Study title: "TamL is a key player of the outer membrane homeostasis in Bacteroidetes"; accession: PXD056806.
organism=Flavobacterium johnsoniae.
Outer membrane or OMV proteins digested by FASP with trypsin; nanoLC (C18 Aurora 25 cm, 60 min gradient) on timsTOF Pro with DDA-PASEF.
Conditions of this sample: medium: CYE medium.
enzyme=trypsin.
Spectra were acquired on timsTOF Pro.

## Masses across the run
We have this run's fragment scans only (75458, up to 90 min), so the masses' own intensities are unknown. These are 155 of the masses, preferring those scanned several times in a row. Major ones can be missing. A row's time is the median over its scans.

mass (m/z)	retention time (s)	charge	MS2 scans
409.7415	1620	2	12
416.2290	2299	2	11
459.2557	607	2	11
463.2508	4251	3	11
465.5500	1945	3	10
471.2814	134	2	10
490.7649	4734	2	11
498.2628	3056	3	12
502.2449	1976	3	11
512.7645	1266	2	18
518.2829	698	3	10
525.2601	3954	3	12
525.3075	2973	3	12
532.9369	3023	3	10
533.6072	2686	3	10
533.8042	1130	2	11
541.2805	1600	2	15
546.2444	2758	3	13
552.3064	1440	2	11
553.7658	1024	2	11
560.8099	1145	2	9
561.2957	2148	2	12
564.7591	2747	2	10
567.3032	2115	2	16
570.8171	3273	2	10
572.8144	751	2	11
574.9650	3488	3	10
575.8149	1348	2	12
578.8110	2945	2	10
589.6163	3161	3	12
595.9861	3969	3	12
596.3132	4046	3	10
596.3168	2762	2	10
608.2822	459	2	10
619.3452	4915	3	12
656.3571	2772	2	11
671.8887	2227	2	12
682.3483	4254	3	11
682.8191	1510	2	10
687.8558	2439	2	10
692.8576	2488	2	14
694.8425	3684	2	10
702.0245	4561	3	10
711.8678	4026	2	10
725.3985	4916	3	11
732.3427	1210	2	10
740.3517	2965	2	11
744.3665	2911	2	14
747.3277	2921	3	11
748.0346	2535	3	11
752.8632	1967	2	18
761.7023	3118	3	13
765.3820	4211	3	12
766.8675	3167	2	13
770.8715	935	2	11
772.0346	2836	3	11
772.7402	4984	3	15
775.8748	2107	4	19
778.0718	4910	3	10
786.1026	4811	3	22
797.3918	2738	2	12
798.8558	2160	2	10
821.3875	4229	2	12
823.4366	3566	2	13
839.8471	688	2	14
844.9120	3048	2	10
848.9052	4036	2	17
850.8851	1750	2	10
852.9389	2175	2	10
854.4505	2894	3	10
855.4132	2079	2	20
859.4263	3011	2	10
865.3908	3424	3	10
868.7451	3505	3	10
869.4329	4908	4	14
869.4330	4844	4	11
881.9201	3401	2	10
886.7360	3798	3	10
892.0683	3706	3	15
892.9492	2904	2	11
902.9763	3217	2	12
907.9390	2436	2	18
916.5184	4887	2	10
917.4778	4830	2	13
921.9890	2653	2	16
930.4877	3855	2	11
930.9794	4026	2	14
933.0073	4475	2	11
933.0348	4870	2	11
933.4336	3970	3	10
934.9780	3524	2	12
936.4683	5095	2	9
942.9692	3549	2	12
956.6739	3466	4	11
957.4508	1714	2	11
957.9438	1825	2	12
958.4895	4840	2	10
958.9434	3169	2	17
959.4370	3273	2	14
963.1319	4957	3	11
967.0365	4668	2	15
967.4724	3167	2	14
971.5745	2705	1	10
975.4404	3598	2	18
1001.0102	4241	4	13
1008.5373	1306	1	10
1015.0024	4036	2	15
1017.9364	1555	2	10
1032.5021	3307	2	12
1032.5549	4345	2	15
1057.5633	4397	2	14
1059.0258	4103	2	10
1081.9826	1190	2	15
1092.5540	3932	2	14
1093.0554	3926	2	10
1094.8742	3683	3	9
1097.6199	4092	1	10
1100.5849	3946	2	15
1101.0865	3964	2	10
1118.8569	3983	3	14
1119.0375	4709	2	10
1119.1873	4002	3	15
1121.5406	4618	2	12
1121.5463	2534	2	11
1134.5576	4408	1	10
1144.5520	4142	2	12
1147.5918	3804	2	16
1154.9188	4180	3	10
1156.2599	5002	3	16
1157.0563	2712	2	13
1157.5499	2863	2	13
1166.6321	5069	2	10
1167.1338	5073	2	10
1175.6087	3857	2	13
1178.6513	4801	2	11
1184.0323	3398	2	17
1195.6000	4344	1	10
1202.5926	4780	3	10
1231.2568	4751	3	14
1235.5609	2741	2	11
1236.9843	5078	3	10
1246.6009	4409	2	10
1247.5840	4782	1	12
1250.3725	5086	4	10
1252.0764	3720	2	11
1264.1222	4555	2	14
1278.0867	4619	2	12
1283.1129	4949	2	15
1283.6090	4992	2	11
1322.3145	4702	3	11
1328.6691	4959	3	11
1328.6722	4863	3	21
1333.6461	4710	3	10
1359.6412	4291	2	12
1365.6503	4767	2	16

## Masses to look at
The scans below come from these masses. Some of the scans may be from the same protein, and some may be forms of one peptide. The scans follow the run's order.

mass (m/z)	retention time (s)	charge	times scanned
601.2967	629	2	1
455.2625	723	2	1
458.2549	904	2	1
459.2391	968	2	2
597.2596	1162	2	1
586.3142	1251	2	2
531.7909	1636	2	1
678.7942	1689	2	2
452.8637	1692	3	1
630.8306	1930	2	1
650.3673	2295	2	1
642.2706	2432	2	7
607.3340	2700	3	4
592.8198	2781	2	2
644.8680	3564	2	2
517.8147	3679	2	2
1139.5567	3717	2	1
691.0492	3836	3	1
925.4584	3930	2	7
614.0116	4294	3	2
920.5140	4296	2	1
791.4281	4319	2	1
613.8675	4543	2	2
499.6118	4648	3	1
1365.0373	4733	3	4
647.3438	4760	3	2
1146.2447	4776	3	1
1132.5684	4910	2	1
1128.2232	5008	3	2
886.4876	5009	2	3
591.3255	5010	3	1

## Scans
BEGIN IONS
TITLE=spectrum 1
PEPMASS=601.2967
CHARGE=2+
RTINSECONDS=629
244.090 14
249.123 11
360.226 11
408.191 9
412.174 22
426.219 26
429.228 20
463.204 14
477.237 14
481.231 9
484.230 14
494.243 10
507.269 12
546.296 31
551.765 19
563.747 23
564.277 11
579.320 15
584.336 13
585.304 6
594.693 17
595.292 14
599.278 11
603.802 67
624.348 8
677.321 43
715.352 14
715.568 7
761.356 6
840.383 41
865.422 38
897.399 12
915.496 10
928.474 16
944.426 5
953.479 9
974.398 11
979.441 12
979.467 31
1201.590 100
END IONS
First choice: TFIYNHHNR
Probability: 99%
Fragment annotation: 426.219 = y3, 677.321 = y5, 840.383 = y6, 477.237 = y7++, 249.123 = b2, 1201.590 = precursor

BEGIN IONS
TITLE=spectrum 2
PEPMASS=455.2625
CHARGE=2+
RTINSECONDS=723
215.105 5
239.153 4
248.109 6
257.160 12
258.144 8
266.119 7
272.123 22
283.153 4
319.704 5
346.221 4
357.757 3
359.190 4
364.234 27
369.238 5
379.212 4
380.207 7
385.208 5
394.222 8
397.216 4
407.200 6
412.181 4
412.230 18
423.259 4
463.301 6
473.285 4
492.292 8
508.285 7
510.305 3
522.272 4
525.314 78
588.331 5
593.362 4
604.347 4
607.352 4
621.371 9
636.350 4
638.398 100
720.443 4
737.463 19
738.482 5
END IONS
First choice: GDVLIHQK
Probability: 99%
Fragment annotation: 412.230 = y3, 525.314 = y4, 638.398 = y5, 319.704 = y5++, 737.463 = y6, 369.238 = y6++, 272.123 = b3, 385.208 = b4, 257.160 = y2-H2O, 258.144 = y2-NH3, 394.222 = y3-H2O, 508.285 = y4-NH3, 621.371 = y5-NH3, 720.443 = y6-NH3, 364.234 = int LIH, 379.212 = int IHQ, 463.301 = int VLIH, 492.292 = int LIHQ

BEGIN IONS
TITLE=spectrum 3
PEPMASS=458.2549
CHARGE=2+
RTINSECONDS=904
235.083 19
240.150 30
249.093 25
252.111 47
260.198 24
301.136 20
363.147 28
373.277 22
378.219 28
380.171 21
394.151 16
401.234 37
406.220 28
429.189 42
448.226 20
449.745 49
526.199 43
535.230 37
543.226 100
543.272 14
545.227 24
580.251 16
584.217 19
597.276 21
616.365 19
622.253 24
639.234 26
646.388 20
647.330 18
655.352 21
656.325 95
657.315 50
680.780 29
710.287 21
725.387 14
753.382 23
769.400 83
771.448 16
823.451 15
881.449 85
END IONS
First choice: NHQYLIK
Probability: 98%
Fragment annotation: 260.198 = y2, 373.277 = y3, 401.234 = y6++, 252.111 = b2, 380.171 = b3, 543.226 = b4, 656.325 = b5, 769.400 = b6, 235.083 = b2-NH3, 363.147 = b3-NH3, 526.199 = b4-NH3, 449.745 = precursor-NH3++, 429.189 = int HQY

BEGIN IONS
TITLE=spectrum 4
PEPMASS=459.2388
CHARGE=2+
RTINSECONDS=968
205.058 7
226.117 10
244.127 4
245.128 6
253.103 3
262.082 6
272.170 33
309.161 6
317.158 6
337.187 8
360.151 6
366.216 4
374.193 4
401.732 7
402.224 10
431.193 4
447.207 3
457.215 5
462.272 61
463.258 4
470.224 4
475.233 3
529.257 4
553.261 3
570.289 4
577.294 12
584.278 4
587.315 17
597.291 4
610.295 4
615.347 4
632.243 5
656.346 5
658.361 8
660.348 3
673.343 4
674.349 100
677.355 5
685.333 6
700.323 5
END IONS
First choice: DKPDPFAK
Probability: 99%
Fragment annotation: 462.272 = y4, 577.294 = y5, 674.349 = y6, 401.732 = y7++, 244.127 = b2, 553.261 = b5, 700.323 = b6, 656.346 = y6-H2O, 226.117 = b2-H2O, 245.128 = int PF, 431.193 = int DPFA

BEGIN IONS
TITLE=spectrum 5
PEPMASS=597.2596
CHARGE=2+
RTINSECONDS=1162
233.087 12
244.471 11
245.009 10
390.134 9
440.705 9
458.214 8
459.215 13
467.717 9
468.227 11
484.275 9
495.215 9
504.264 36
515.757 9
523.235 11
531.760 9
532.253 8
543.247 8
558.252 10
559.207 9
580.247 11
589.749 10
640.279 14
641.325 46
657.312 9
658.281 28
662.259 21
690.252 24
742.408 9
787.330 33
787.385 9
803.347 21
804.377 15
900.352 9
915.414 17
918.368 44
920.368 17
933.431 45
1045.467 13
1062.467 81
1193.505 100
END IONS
First choice: MEEYHLDEK
Probability: 99%
Fragment annotation: 504.264 = y4, 641.325 = y5, 804.377 = y6, 933.431 = y7, 1062.467 = y8, 390.134 = b3, 690.252 = b5, 803.347 = b6, 918.368 = b7, 915.414 = y7-H2O, 458.214 = y7-H2O++, 1045.467 = y8-NH3, 523.235 = y8-NH3++, 900.352 = b7-H2O, 662.259 = a5

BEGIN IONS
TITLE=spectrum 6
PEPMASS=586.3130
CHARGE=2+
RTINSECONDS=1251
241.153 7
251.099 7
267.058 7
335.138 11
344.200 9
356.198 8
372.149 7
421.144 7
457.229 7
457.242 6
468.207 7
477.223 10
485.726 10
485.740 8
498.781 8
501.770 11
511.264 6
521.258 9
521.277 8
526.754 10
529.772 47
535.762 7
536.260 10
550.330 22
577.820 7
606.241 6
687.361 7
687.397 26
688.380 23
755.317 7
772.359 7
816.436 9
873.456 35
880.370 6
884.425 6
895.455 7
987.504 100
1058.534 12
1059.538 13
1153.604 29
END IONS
First choice: IANGEHYVIR
Probability: 99%
Fragment annotation: 550.330 = y4, 687.397 = y5, 344.200 = y5++, 816.436 = y6, 873.456 = y7, 987.504 = y8, 1058.534 = y9, 529.772 = y9++, 884.425 = b8, 485.740 = y8-NH3++, 521.258 = y9-NH3++, 468.207 = b5-NH3, 372.149 = int ANGE, 1059.538 = y9 isotope

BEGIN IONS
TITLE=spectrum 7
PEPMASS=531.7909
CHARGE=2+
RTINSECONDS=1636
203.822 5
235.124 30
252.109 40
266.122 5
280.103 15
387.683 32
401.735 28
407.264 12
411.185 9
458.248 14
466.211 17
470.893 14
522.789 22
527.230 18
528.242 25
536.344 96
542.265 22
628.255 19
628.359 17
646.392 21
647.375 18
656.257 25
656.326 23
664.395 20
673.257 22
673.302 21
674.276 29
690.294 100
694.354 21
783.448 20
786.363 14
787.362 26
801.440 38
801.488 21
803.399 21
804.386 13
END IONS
Against scan 3, this peptide measures about 147.07 Da heavier. Shifted by that mass: scan 3's b3 to 527.230 (b4 here), b4 to 690.294 (b5 here), b5 to 803.399 (b6 here).
First choice: FNHQYLIK
Probability: 95%
Fragment annotation: 536.344 = y4, 664.395 = y5, 801.440 = y6, 458.248 = y7++, 527.230 = b4, 690.294 = b5, 803.399 = b6, 647.375 = y5-NH3, 673.257 = b5-NH3, 786.363 = b6-NH3, 522.789 = precursor-H2O++, 542.265 = int HQYL

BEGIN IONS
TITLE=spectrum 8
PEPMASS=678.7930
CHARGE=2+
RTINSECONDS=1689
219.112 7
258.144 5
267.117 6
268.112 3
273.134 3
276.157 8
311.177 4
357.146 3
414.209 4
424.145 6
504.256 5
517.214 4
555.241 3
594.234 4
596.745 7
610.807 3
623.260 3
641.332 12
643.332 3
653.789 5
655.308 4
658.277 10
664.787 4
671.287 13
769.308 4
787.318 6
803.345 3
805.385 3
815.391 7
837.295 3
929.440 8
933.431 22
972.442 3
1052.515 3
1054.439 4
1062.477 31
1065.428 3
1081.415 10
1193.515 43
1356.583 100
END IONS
Relative to scan 5, this peptide measures about 163.07 Da heavier. The peaks in common include scan 5's y5, y7 and y8. Shifted by that mass: that scan's b7 to 1081.415 (b8 here).
First choice: YMEEYHLDEK
Probability: 99%
Fragment annotation: 276.157 = y2, 641.332 = y5, 933.431 = y7, 1062.477 = y8, 1193.515 = y9, 424.145 = b3, 1081.415 = b8, 258.144 = y2-H2O, 596.745 = b9-H2O++, 267.117 = a2, 1356.583 = precursor

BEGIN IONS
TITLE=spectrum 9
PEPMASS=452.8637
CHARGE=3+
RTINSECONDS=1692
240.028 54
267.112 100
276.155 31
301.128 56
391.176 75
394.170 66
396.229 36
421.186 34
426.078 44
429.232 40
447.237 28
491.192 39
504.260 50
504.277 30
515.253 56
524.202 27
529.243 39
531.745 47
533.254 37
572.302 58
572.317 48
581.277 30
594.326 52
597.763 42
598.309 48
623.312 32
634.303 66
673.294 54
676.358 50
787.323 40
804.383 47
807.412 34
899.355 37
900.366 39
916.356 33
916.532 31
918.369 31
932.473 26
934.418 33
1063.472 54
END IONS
First choice: YMEEYHLDEK
Probability: 99%
Fragment annotation: 276.155 = y2, 391.176 = y3, 504.260 = y4, 804.383 = y6, 531.745 = y8++, 623.312 = y5-H2O, 267.112 = a2

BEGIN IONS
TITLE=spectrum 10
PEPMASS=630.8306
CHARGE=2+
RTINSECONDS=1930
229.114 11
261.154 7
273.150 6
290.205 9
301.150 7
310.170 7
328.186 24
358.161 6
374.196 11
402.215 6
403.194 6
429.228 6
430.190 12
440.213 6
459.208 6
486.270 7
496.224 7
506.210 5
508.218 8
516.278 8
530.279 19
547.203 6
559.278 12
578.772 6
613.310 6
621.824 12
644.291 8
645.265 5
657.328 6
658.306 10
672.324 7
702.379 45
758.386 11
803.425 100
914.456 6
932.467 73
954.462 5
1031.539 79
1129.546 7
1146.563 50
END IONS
First choice: none found
Part of the spectrum fits: IDVETAQEINK (2+, m/z 630.33): 261.154 = y2, 328.186 = b3, 702.379 = y6, 803.425 = y7, 932.467 = y8, 1031.539 = y9, 1146.563 = y10

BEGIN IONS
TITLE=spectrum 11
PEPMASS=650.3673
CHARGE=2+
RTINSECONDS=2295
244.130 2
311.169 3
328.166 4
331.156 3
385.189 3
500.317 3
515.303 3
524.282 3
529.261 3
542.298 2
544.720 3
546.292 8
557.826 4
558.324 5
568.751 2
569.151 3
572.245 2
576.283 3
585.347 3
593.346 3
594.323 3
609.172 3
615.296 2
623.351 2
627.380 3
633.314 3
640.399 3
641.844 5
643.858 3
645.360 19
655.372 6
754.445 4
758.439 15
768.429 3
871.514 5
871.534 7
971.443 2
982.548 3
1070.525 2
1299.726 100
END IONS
First choice: NADKILVLDNGK
Probability: 99%
Fragment annotation: 546.292 = y5, 645.360 = y6, 758.439 = y7, 871.534 = y8, 500.317 = y9++, 557.826 = y10++, 593.346 = y11++, 542.298 = b5, 655.372 = b6, 754.445 = b7, 982.548 = b9, 529.261 = y5-NH3, 524.282 = b5-H2O, 627.380 = a6, 641.844 = precursor-NH3++, 1299.726 = precursor, 558.324 = y10++ isotope

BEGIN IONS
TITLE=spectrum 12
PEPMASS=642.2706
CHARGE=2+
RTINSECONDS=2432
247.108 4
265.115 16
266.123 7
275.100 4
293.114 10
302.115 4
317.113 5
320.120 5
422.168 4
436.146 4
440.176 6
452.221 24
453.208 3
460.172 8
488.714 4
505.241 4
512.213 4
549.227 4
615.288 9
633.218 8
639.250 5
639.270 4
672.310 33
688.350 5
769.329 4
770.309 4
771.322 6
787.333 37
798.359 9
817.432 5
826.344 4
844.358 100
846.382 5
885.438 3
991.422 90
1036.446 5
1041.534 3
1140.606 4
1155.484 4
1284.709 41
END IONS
First choice: YFEM[Oxidation]YNESGK
Probability: 35%
Runners-up: YEFM[Oxidation]YNESGK, probability 25%
Fragment annotation for the first candidate: 844.358 = y7, 440.176 = b3, 826.344 = y7-H2O, 422.168 = b3-H2O

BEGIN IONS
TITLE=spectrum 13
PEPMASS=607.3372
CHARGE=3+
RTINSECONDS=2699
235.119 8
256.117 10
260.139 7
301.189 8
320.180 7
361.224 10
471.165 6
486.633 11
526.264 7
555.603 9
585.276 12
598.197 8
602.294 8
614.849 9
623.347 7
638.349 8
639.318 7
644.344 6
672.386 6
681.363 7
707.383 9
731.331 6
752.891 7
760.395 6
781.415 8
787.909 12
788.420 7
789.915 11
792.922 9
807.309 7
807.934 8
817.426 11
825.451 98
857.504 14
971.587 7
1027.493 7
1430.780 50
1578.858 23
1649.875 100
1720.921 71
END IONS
First choice: VAAFANEFIGKYPHKK
Probability: 90%
Fragment annotation: 672.386 = y5, 857.504 = y7, 1578.858 = y13, 789.915 = y13++, 1649.875 = y14, 825.451 = y14++, 1720.921 = y15, 614.849 = y10-H2O++, 707.383 = y12-H2O++, 781.415 = y13-NH3++, 235.119 = int PH

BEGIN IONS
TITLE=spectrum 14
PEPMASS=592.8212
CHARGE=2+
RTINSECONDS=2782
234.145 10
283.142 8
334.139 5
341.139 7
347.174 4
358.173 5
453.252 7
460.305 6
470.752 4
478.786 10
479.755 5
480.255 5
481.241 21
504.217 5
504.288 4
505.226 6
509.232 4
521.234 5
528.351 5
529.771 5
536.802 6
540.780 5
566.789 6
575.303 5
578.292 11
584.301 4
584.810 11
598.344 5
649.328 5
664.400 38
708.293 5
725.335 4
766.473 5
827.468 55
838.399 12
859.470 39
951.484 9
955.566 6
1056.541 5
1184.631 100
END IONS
First choice: NDKYFGIISK
Probability: 99%
Fragment annotation: 234.145 = y2, 460.305 = y4, 664.400 = y6, 827.468 = y7, 955.566 = y8, 358.173 = b3, 521.234 = b4, 725.335 = b6, 838.399 = b7, 951.484 = b8, 504.217 = b4-NH3, 708.293 = b6-NH3, 584.301 = precursor-NH3++, 1184.631 = precursor, 481.241 = int YFGI

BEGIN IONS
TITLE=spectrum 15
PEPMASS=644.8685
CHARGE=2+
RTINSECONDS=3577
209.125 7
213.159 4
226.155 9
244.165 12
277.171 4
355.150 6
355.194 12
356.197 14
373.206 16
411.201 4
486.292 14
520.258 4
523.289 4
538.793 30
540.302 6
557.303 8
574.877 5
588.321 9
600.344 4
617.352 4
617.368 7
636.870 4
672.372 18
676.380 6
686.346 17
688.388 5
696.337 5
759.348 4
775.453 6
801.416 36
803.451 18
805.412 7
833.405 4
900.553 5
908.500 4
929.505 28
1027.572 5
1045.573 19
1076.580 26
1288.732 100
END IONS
First choice: IVFKEWIEPK
Probability: 99%
Fragment annotation: 244.165 = y2, 373.206 = y3, 486.292 = y4, 672.372 = y5, 801.416 = y6, 929.505 = y7, 1076.580 = y8, 538.793 = y8++, 588.321 = y9++, 213.159 = b2, 617.368 = b5, 803.451 = b6, 1045.573 = b8, 523.289 = b8++, 226.155 = y2-H2O, 355.194 = y3-H2O, 600.344 = b5-NH3, 1027.572 = b8-H2O, 775.453 = a6, 1288.732 = precursor

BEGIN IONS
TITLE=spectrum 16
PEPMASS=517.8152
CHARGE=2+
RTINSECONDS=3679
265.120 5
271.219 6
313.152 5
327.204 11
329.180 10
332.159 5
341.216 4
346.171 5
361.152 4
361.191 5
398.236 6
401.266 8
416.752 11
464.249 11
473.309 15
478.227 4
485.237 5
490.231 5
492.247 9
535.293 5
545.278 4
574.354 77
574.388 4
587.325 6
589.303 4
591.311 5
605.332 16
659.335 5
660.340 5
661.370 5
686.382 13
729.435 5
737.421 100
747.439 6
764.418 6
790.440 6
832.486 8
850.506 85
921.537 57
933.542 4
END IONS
First choice: LALYTNLVK
Probability: 99%
Fragment annotation: 473.309 = y4, 574.354 = y5, 737.421 = y6, 850.506 = y7, 921.537 = y8, 832.486 = y7-H2O, 416.752 = y7-H2O++, 659.335 = b6-NH3, 265.120 = int YT, 327.204 = int NLV, 329.180 = int TNL, 492.247 = int LYTN

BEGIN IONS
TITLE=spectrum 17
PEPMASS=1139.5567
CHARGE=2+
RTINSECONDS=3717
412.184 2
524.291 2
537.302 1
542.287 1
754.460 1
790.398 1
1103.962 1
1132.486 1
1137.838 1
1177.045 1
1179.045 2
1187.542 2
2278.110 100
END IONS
First choice: NADKLVINYDNEVPEFNQR
Probability: 60%
Fragment annotation: 790.398 = y6, 542.287 = b5, 754.460 = b7, 412.184 = b4-NH3, 524.291 = b5-H2O, 2278.110 = precursor

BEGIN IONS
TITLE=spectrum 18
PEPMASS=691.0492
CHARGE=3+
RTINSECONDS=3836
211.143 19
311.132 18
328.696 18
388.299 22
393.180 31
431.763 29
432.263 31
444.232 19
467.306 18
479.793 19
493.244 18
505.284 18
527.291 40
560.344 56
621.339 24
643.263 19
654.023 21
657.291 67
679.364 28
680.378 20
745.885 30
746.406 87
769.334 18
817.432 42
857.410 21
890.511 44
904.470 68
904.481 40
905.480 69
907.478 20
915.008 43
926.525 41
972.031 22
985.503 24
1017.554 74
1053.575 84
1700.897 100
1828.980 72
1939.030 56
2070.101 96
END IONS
First choice: no peptide assigned
Part of the spectrum fits: IQKPIFYYLSAGEGDIKK (3+, m/z 690.71): 560.344 = y5, 746.406 = y7, 890.511 = b7, 904.470 = y9, 1017.554 = y10, 1053.575 = b8, 1700.897 = y15, 1828.980 = y16

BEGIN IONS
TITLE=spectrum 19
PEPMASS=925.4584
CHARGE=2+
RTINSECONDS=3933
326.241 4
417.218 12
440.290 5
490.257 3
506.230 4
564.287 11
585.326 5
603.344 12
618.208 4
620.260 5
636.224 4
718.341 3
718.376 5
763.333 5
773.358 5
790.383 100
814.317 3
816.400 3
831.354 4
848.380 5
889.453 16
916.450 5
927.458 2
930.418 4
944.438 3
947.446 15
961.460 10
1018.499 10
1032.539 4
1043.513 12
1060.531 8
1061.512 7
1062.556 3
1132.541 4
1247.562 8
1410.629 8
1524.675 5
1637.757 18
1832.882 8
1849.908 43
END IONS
First choice: LVINYDNEVPEFNQR
Probability: 99%
Fragment annotation: 417.218 = y3, 564.287 = y4, 790.383 = y6, 889.453 = y7, 1018.499 = y8, 1132.541 = y9, 1247.562 = y10, 1410.629 = y11, 1524.675 = y12, 1637.757 = y13, 326.241 = b3, 440.290 = b4, 603.344 = b5, 718.376 = b6, 961.460 = b8, 1060.531 = b9, 773.358 = y6-NH3, 944.438 = b8-NH3, 1043.513 = b9-NH3, 1032.539 = a9, 916.450 = precursor-H2O++, 1849.908 = precursor

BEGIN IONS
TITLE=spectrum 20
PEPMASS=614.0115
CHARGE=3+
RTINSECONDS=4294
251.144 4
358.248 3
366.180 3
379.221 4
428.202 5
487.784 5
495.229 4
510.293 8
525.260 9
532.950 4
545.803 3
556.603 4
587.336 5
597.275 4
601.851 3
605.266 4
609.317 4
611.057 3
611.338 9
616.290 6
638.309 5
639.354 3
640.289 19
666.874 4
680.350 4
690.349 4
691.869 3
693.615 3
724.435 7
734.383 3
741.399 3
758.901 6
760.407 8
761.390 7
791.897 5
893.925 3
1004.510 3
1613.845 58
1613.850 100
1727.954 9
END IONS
First choice: LLPGEQIDLHITYISK
Probability: 90%
Fragment annotation: 611.338 = y5, 724.435 = y6, 487.784 = y8++, 601.851 = y10++, 758.901 = y13++, 1613.850 = y14, 510.293 = b5, 640.289 = int PGEQID

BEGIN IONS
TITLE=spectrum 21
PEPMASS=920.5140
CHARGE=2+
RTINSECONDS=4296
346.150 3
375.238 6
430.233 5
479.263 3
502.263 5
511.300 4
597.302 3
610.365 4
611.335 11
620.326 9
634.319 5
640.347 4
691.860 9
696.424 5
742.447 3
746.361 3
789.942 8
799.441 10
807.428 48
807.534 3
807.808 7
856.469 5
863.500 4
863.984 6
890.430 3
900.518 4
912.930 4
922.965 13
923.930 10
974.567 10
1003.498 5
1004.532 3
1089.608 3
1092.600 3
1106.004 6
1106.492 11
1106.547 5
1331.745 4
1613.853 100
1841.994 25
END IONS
First choice: LLPGEQIDLHITYISK
Probability: 90%
Fragment annotation: 611.335 = y5, 974.567 = y8, 1089.608 = y9, 1613.853 = y14, 807.428 = y14++, 863.984 = y15++, 479.263 = int IDLH

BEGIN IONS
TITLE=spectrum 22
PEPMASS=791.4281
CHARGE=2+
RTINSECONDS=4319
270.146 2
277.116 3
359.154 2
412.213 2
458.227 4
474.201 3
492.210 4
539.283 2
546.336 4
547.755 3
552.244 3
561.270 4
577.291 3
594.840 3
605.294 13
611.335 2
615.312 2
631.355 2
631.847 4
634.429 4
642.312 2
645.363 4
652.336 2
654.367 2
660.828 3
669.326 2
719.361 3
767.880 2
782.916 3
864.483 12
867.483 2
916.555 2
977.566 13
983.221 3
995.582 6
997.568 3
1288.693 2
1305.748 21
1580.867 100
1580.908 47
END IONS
First choice: FETNLLDDKVLFK
Probability: 99%
Fragment annotation: 634.429 = y5, 864.483 = y7, 977.566 = y8, 1305.748 = y11, 277.116 = b2, 492.210 = b4, 605.294 = b5, 1288.693 = b11, 474.201 = b4-H2O, 782.916 = precursor-NH3++, 359.154 = int DDK, 458.227 = int ETNL

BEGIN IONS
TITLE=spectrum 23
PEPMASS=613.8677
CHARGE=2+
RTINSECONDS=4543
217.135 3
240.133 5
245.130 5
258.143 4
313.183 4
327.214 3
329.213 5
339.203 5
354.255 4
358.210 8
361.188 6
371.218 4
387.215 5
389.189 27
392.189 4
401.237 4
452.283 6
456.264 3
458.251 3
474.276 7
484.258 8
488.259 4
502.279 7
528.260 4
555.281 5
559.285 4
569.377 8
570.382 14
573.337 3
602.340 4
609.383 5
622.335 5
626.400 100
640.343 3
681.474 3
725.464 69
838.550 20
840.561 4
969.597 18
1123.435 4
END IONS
First choice: GSIMIVGPLLAR
Probability: 90%
Fragment annotation: 569.377 = y5, 626.400 = y6, 725.464 = y7, 838.550 = y8, 969.597 = y9, 258.143 = b3, 389.189 = b4, 502.279 = b5, 609.383 = y6-NH3, 240.133 = b3-H2O, 484.258 = b5-H2O, 640.343 = b7-H2O, 474.276 = a5, 217.135 = int IM-CO, 245.130 = int IM

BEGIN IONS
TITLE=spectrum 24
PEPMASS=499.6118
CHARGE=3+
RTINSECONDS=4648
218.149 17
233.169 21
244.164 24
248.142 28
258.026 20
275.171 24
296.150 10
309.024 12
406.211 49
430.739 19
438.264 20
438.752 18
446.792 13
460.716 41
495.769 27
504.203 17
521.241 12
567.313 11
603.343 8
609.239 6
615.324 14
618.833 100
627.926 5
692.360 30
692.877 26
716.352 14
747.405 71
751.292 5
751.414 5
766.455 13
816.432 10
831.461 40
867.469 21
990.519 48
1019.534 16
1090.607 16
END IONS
First choice: LFFVDKLIDMGAK
Probability: 99%
Fragment annotation: 218.149 = y2, 275.171 = y3, 406.211 = y4, 521.241 = y5, 747.405 = y7, 990.519 = y9, 495.769 = y9++, 618.833 = y11++, 692.360 = y12++, 504.203 = y5-NH3, 233.169 = a2

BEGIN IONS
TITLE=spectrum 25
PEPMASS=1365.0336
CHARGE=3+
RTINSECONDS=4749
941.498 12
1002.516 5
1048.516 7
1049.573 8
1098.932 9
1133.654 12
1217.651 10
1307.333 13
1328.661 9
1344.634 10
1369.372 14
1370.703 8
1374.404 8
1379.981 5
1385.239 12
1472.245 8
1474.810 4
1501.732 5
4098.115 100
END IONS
First choice: none found

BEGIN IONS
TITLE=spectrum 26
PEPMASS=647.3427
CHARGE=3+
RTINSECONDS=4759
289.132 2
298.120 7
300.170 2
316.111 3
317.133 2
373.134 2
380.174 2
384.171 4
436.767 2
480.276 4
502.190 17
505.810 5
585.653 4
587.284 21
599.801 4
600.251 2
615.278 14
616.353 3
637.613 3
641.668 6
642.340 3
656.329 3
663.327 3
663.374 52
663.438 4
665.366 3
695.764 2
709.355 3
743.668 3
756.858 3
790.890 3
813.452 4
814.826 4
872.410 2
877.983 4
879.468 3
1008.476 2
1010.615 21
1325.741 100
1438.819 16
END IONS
First choice: GEEWLPSMPLHVLLYR
Probability: 90%
Fragment annotation: 1010.615 = y8, 505.810 = y8++, 1325.741 = y11, 663.374 = y11++, 1438.819 = y12, 316.111 = b3, 502.190 = b4, 615.278 = b5, 587.284 = a5, 641.668 = precursor-NH3+++, 300.170 = int WL, 663.327 = int PSMPLH

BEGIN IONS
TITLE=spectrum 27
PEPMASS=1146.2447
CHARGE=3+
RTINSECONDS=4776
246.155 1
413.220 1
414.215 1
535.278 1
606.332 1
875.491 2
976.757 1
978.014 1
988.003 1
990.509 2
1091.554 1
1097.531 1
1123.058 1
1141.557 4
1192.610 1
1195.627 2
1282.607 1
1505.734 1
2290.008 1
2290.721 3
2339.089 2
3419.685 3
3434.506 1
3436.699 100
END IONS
First choice: QLGNPIVSTSIRDEDDVIEYTTDPELIFEK
Probability: 60%
Fragment annotation: 875.491 = y7, 990.509 = y8, 1091.554 = y9, 1192.610 = y10, 413.220 = b4, 1123.058 = b20++, 606.332 = b6-NH3, 3436.699 = precursor

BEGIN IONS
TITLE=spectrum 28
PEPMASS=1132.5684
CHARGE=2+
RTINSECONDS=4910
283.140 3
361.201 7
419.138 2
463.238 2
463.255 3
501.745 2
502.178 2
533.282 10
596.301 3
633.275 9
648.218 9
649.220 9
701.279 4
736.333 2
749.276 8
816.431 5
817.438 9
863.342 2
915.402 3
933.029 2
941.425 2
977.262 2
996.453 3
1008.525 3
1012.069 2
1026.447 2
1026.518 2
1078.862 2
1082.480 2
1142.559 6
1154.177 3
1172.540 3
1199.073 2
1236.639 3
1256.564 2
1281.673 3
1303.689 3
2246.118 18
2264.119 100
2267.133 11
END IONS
First choice: TLSESDPGQLLDNTLFATWR
Probability: 90%
Fragment annotation: 361.201 = y2, 533.282 = y4, 1008.525 = y8, 1236.639 = y10, 816.431 = y14++, 633.275 = b6, 915.402 = b9, 2264.119 = precursor

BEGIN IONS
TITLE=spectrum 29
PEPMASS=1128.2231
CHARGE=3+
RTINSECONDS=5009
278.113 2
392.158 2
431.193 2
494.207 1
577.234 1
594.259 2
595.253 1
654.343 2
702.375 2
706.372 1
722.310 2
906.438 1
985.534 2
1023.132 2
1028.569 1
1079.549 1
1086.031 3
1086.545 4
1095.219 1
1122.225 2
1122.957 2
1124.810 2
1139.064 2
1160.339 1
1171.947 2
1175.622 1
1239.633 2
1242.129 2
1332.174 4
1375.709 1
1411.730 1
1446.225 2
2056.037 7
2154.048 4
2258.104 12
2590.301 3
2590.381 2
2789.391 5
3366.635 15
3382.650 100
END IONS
First choice: NYNTTQALSIIEAEMEATPERDEILDFIR
Probability: 90%
Fragment annotation: 1139.064 = y19++, 2590.301 = y22, 2789.391 = y24, 278.113 = b2, 392.158 = b3, 594.259 = b5, 722.310 = b6, 906.438 = b8, 577.234 = b5-NH3, 1122.225 = precursor-H2O+++, 3382.650 = precursor

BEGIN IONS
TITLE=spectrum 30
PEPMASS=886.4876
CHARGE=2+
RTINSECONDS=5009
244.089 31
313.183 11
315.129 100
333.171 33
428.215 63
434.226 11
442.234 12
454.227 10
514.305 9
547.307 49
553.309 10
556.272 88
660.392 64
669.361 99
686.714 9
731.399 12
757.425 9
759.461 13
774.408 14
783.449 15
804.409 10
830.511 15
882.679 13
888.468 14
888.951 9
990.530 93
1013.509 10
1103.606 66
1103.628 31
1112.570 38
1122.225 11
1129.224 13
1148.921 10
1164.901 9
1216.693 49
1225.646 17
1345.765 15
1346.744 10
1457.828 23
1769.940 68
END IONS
First choice: NEALQILC[Carbamidomethyl]AVLLTGEK
Probability: 99%
Fragment annotation: 333.171 = y3, 434.226 = y4, 547.307 = y5, 660.392 = y6, 759.461 = y7, 830.511 = y8, 990.530 = y9, 1103.606 = y10, 1216.693 = y11, 1457.828 = y13, 244.089 = b2, 315.129 = b3, 428.215 = b4, 556.272 = b5, 669.361 = b6, 1013.509 = b9, 1112.570 = b10, 1225.646 = b11

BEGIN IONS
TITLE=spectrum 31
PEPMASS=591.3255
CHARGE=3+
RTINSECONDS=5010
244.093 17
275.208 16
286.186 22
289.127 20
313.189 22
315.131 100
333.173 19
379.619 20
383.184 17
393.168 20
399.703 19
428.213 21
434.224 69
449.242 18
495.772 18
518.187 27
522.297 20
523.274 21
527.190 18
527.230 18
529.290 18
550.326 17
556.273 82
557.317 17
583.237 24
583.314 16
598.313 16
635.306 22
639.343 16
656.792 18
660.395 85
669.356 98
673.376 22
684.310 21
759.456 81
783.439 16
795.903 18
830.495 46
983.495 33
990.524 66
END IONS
Same neutral mass as scan 30, in a different charge state and at about the same time. Shared peaks include that scan's b5, b6, y3, y4, y6, y7, y8 and y9.
First choice: NEALQILC[Carbamidomethyl]AVLLTGEK
Probability: 99%
Fragment annotation: 333.173 = y3, 434.224 = y4, 660.395 = y6, 759.456 = y7, 830.495 = y8, 990.524 = y9, 495.772 = y9++, 244.093 = b2, 315.131 = b3, 428.213 = b4, 556.273 = b5, 669.356 = b6, 529.290 = y5-H2O, 313.189 = int ALQ

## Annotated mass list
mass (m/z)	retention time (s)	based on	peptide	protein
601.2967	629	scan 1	TFIYNHHNR	gltX
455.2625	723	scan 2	GDVLIHQK	murA
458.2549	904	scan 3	NHQYLIK	gltX
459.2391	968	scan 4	DKPDPFAK	Pyrrolo-quinoline quinone repeat domain-containing protein (A5FNF3)
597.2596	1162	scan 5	MEEYHLDEK	Aminopeptidase (A5FBB6)
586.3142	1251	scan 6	IANGEHYVIR	gltX
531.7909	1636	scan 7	FNHQYLIK	gltX
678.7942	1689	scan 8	YMEEYHLDEK	Aminopeptidase (A5FBB6)
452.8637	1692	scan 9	YMEEYHLDEK	Aminopeptidase (A5FBB6)
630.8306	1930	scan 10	no label	-
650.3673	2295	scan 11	NADKILVLDNGK	ABC transporter, permease/ATP-binding protein (A0A1M6TKT4)
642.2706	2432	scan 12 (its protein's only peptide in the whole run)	YFEM[Oxidation]YNESGK (only a guess)	coproporphyrinogen oxidase (A5FLD4), if the peptide is right (rests on one peptide)
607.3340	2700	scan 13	VAAFANEFIGKYPHKK	Aminopeptidase (A5FBB6)
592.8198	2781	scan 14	NDKYFGIISK	Chloride channel protein, CIC family (A0A1M5UKB4)
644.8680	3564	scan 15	IVFKEWIEPK	Aminopeptidase (A5FBB6)
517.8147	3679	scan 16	LALYTNLVK	ABC transporter, permease/ATP-binding protein (A0A1M6TKT4)
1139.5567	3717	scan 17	NADKLVINYDNEVPEFNQR (uncertain)	Aminopeptidase (A5FBB6), if the peptide is right
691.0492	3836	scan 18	no label	-
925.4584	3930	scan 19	LVINYDNEVPEFNQR	Aminopeptidase (A5FBB6)
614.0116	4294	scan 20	LLPGEQIDLHITYISK	Aminopeptidase (A5FBB6)
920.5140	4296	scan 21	LLPGEQIDLHITYISK	Aminopeptidase (A5FBB6)
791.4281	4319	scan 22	FETNLLDDKVLFK	gltX
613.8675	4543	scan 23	GSIMIVGPLLAR	murA
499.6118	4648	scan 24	LFFVDKLIDMGAK	murA
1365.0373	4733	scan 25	no label	-
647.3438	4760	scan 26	GEEWLPSMPLHVLLYR	gltX
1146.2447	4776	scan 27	QLGNPIVSTSIRDEDDVIEYTTDPELIFEK (uncertain)	Threonylcarbamoyl-AMP synthase (A0A1J7BPT0), if the peptide is right
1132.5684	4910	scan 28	TLSESDPGQLLDNTLFATWR	Chloride channel protein, CIC family (A0A1M5UKB4)
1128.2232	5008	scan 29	NYNTTQALSIIEAEMEATPERDEILDFIR	Acyl-[acyl-carrier-protein]--UDP-N-acetylglucosamine O-acyltransferase (A0A1M5SQ65)
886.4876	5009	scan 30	NEALQILC[Carbamidomethyl]AVLLTGEK	murA
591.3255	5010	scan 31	NEALQILC[Carbamidomethyl]AVLLTGEK	murA

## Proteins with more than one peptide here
- Scans 1, 3, 6, 7, 22 and 26: 6 peptides of Glutamate--tRNA ligase (gltX, A5FL73). These scans cover residues 128-136, 154-163, 184-196, 222-237 and 345-352 of its 501 residues.
- Scans 2, 23, 24, 30 and 31: 4 peptides of UDP-N-acetylglucosamine 1-carboxyvinyltransferase (murA, A0A1M5KM26). These scans cover residues 23-38, 98-109, 336-343 and 349-361 of its 437 residues.
- Scans 5, 8, 9, 13, 15, 19, 20 and 21: 6 peptides of Aminopeptidase (Fjoh_4511, A5FBB6). These scans cover residues 103-118, 251-266, 337-346, 508-517 and 533-547 of its 915 residues. Scan 17 may belong here too.
- Scans 11 and 16: 2 peptides of ABC transporter, permease/ATP-binding protein (SAMN05444388_11538, A0A1M6TKT4). These scans cover residues 110-118 and 554-565 of its 594 residues.
- Scans 14 and 28: 2 peptides of Chloride channel protein, CIC family (SAMN05444388_11427, A0A1M5UKB4). These scans cover residues 301-320 and 568-577 of its 594 residues.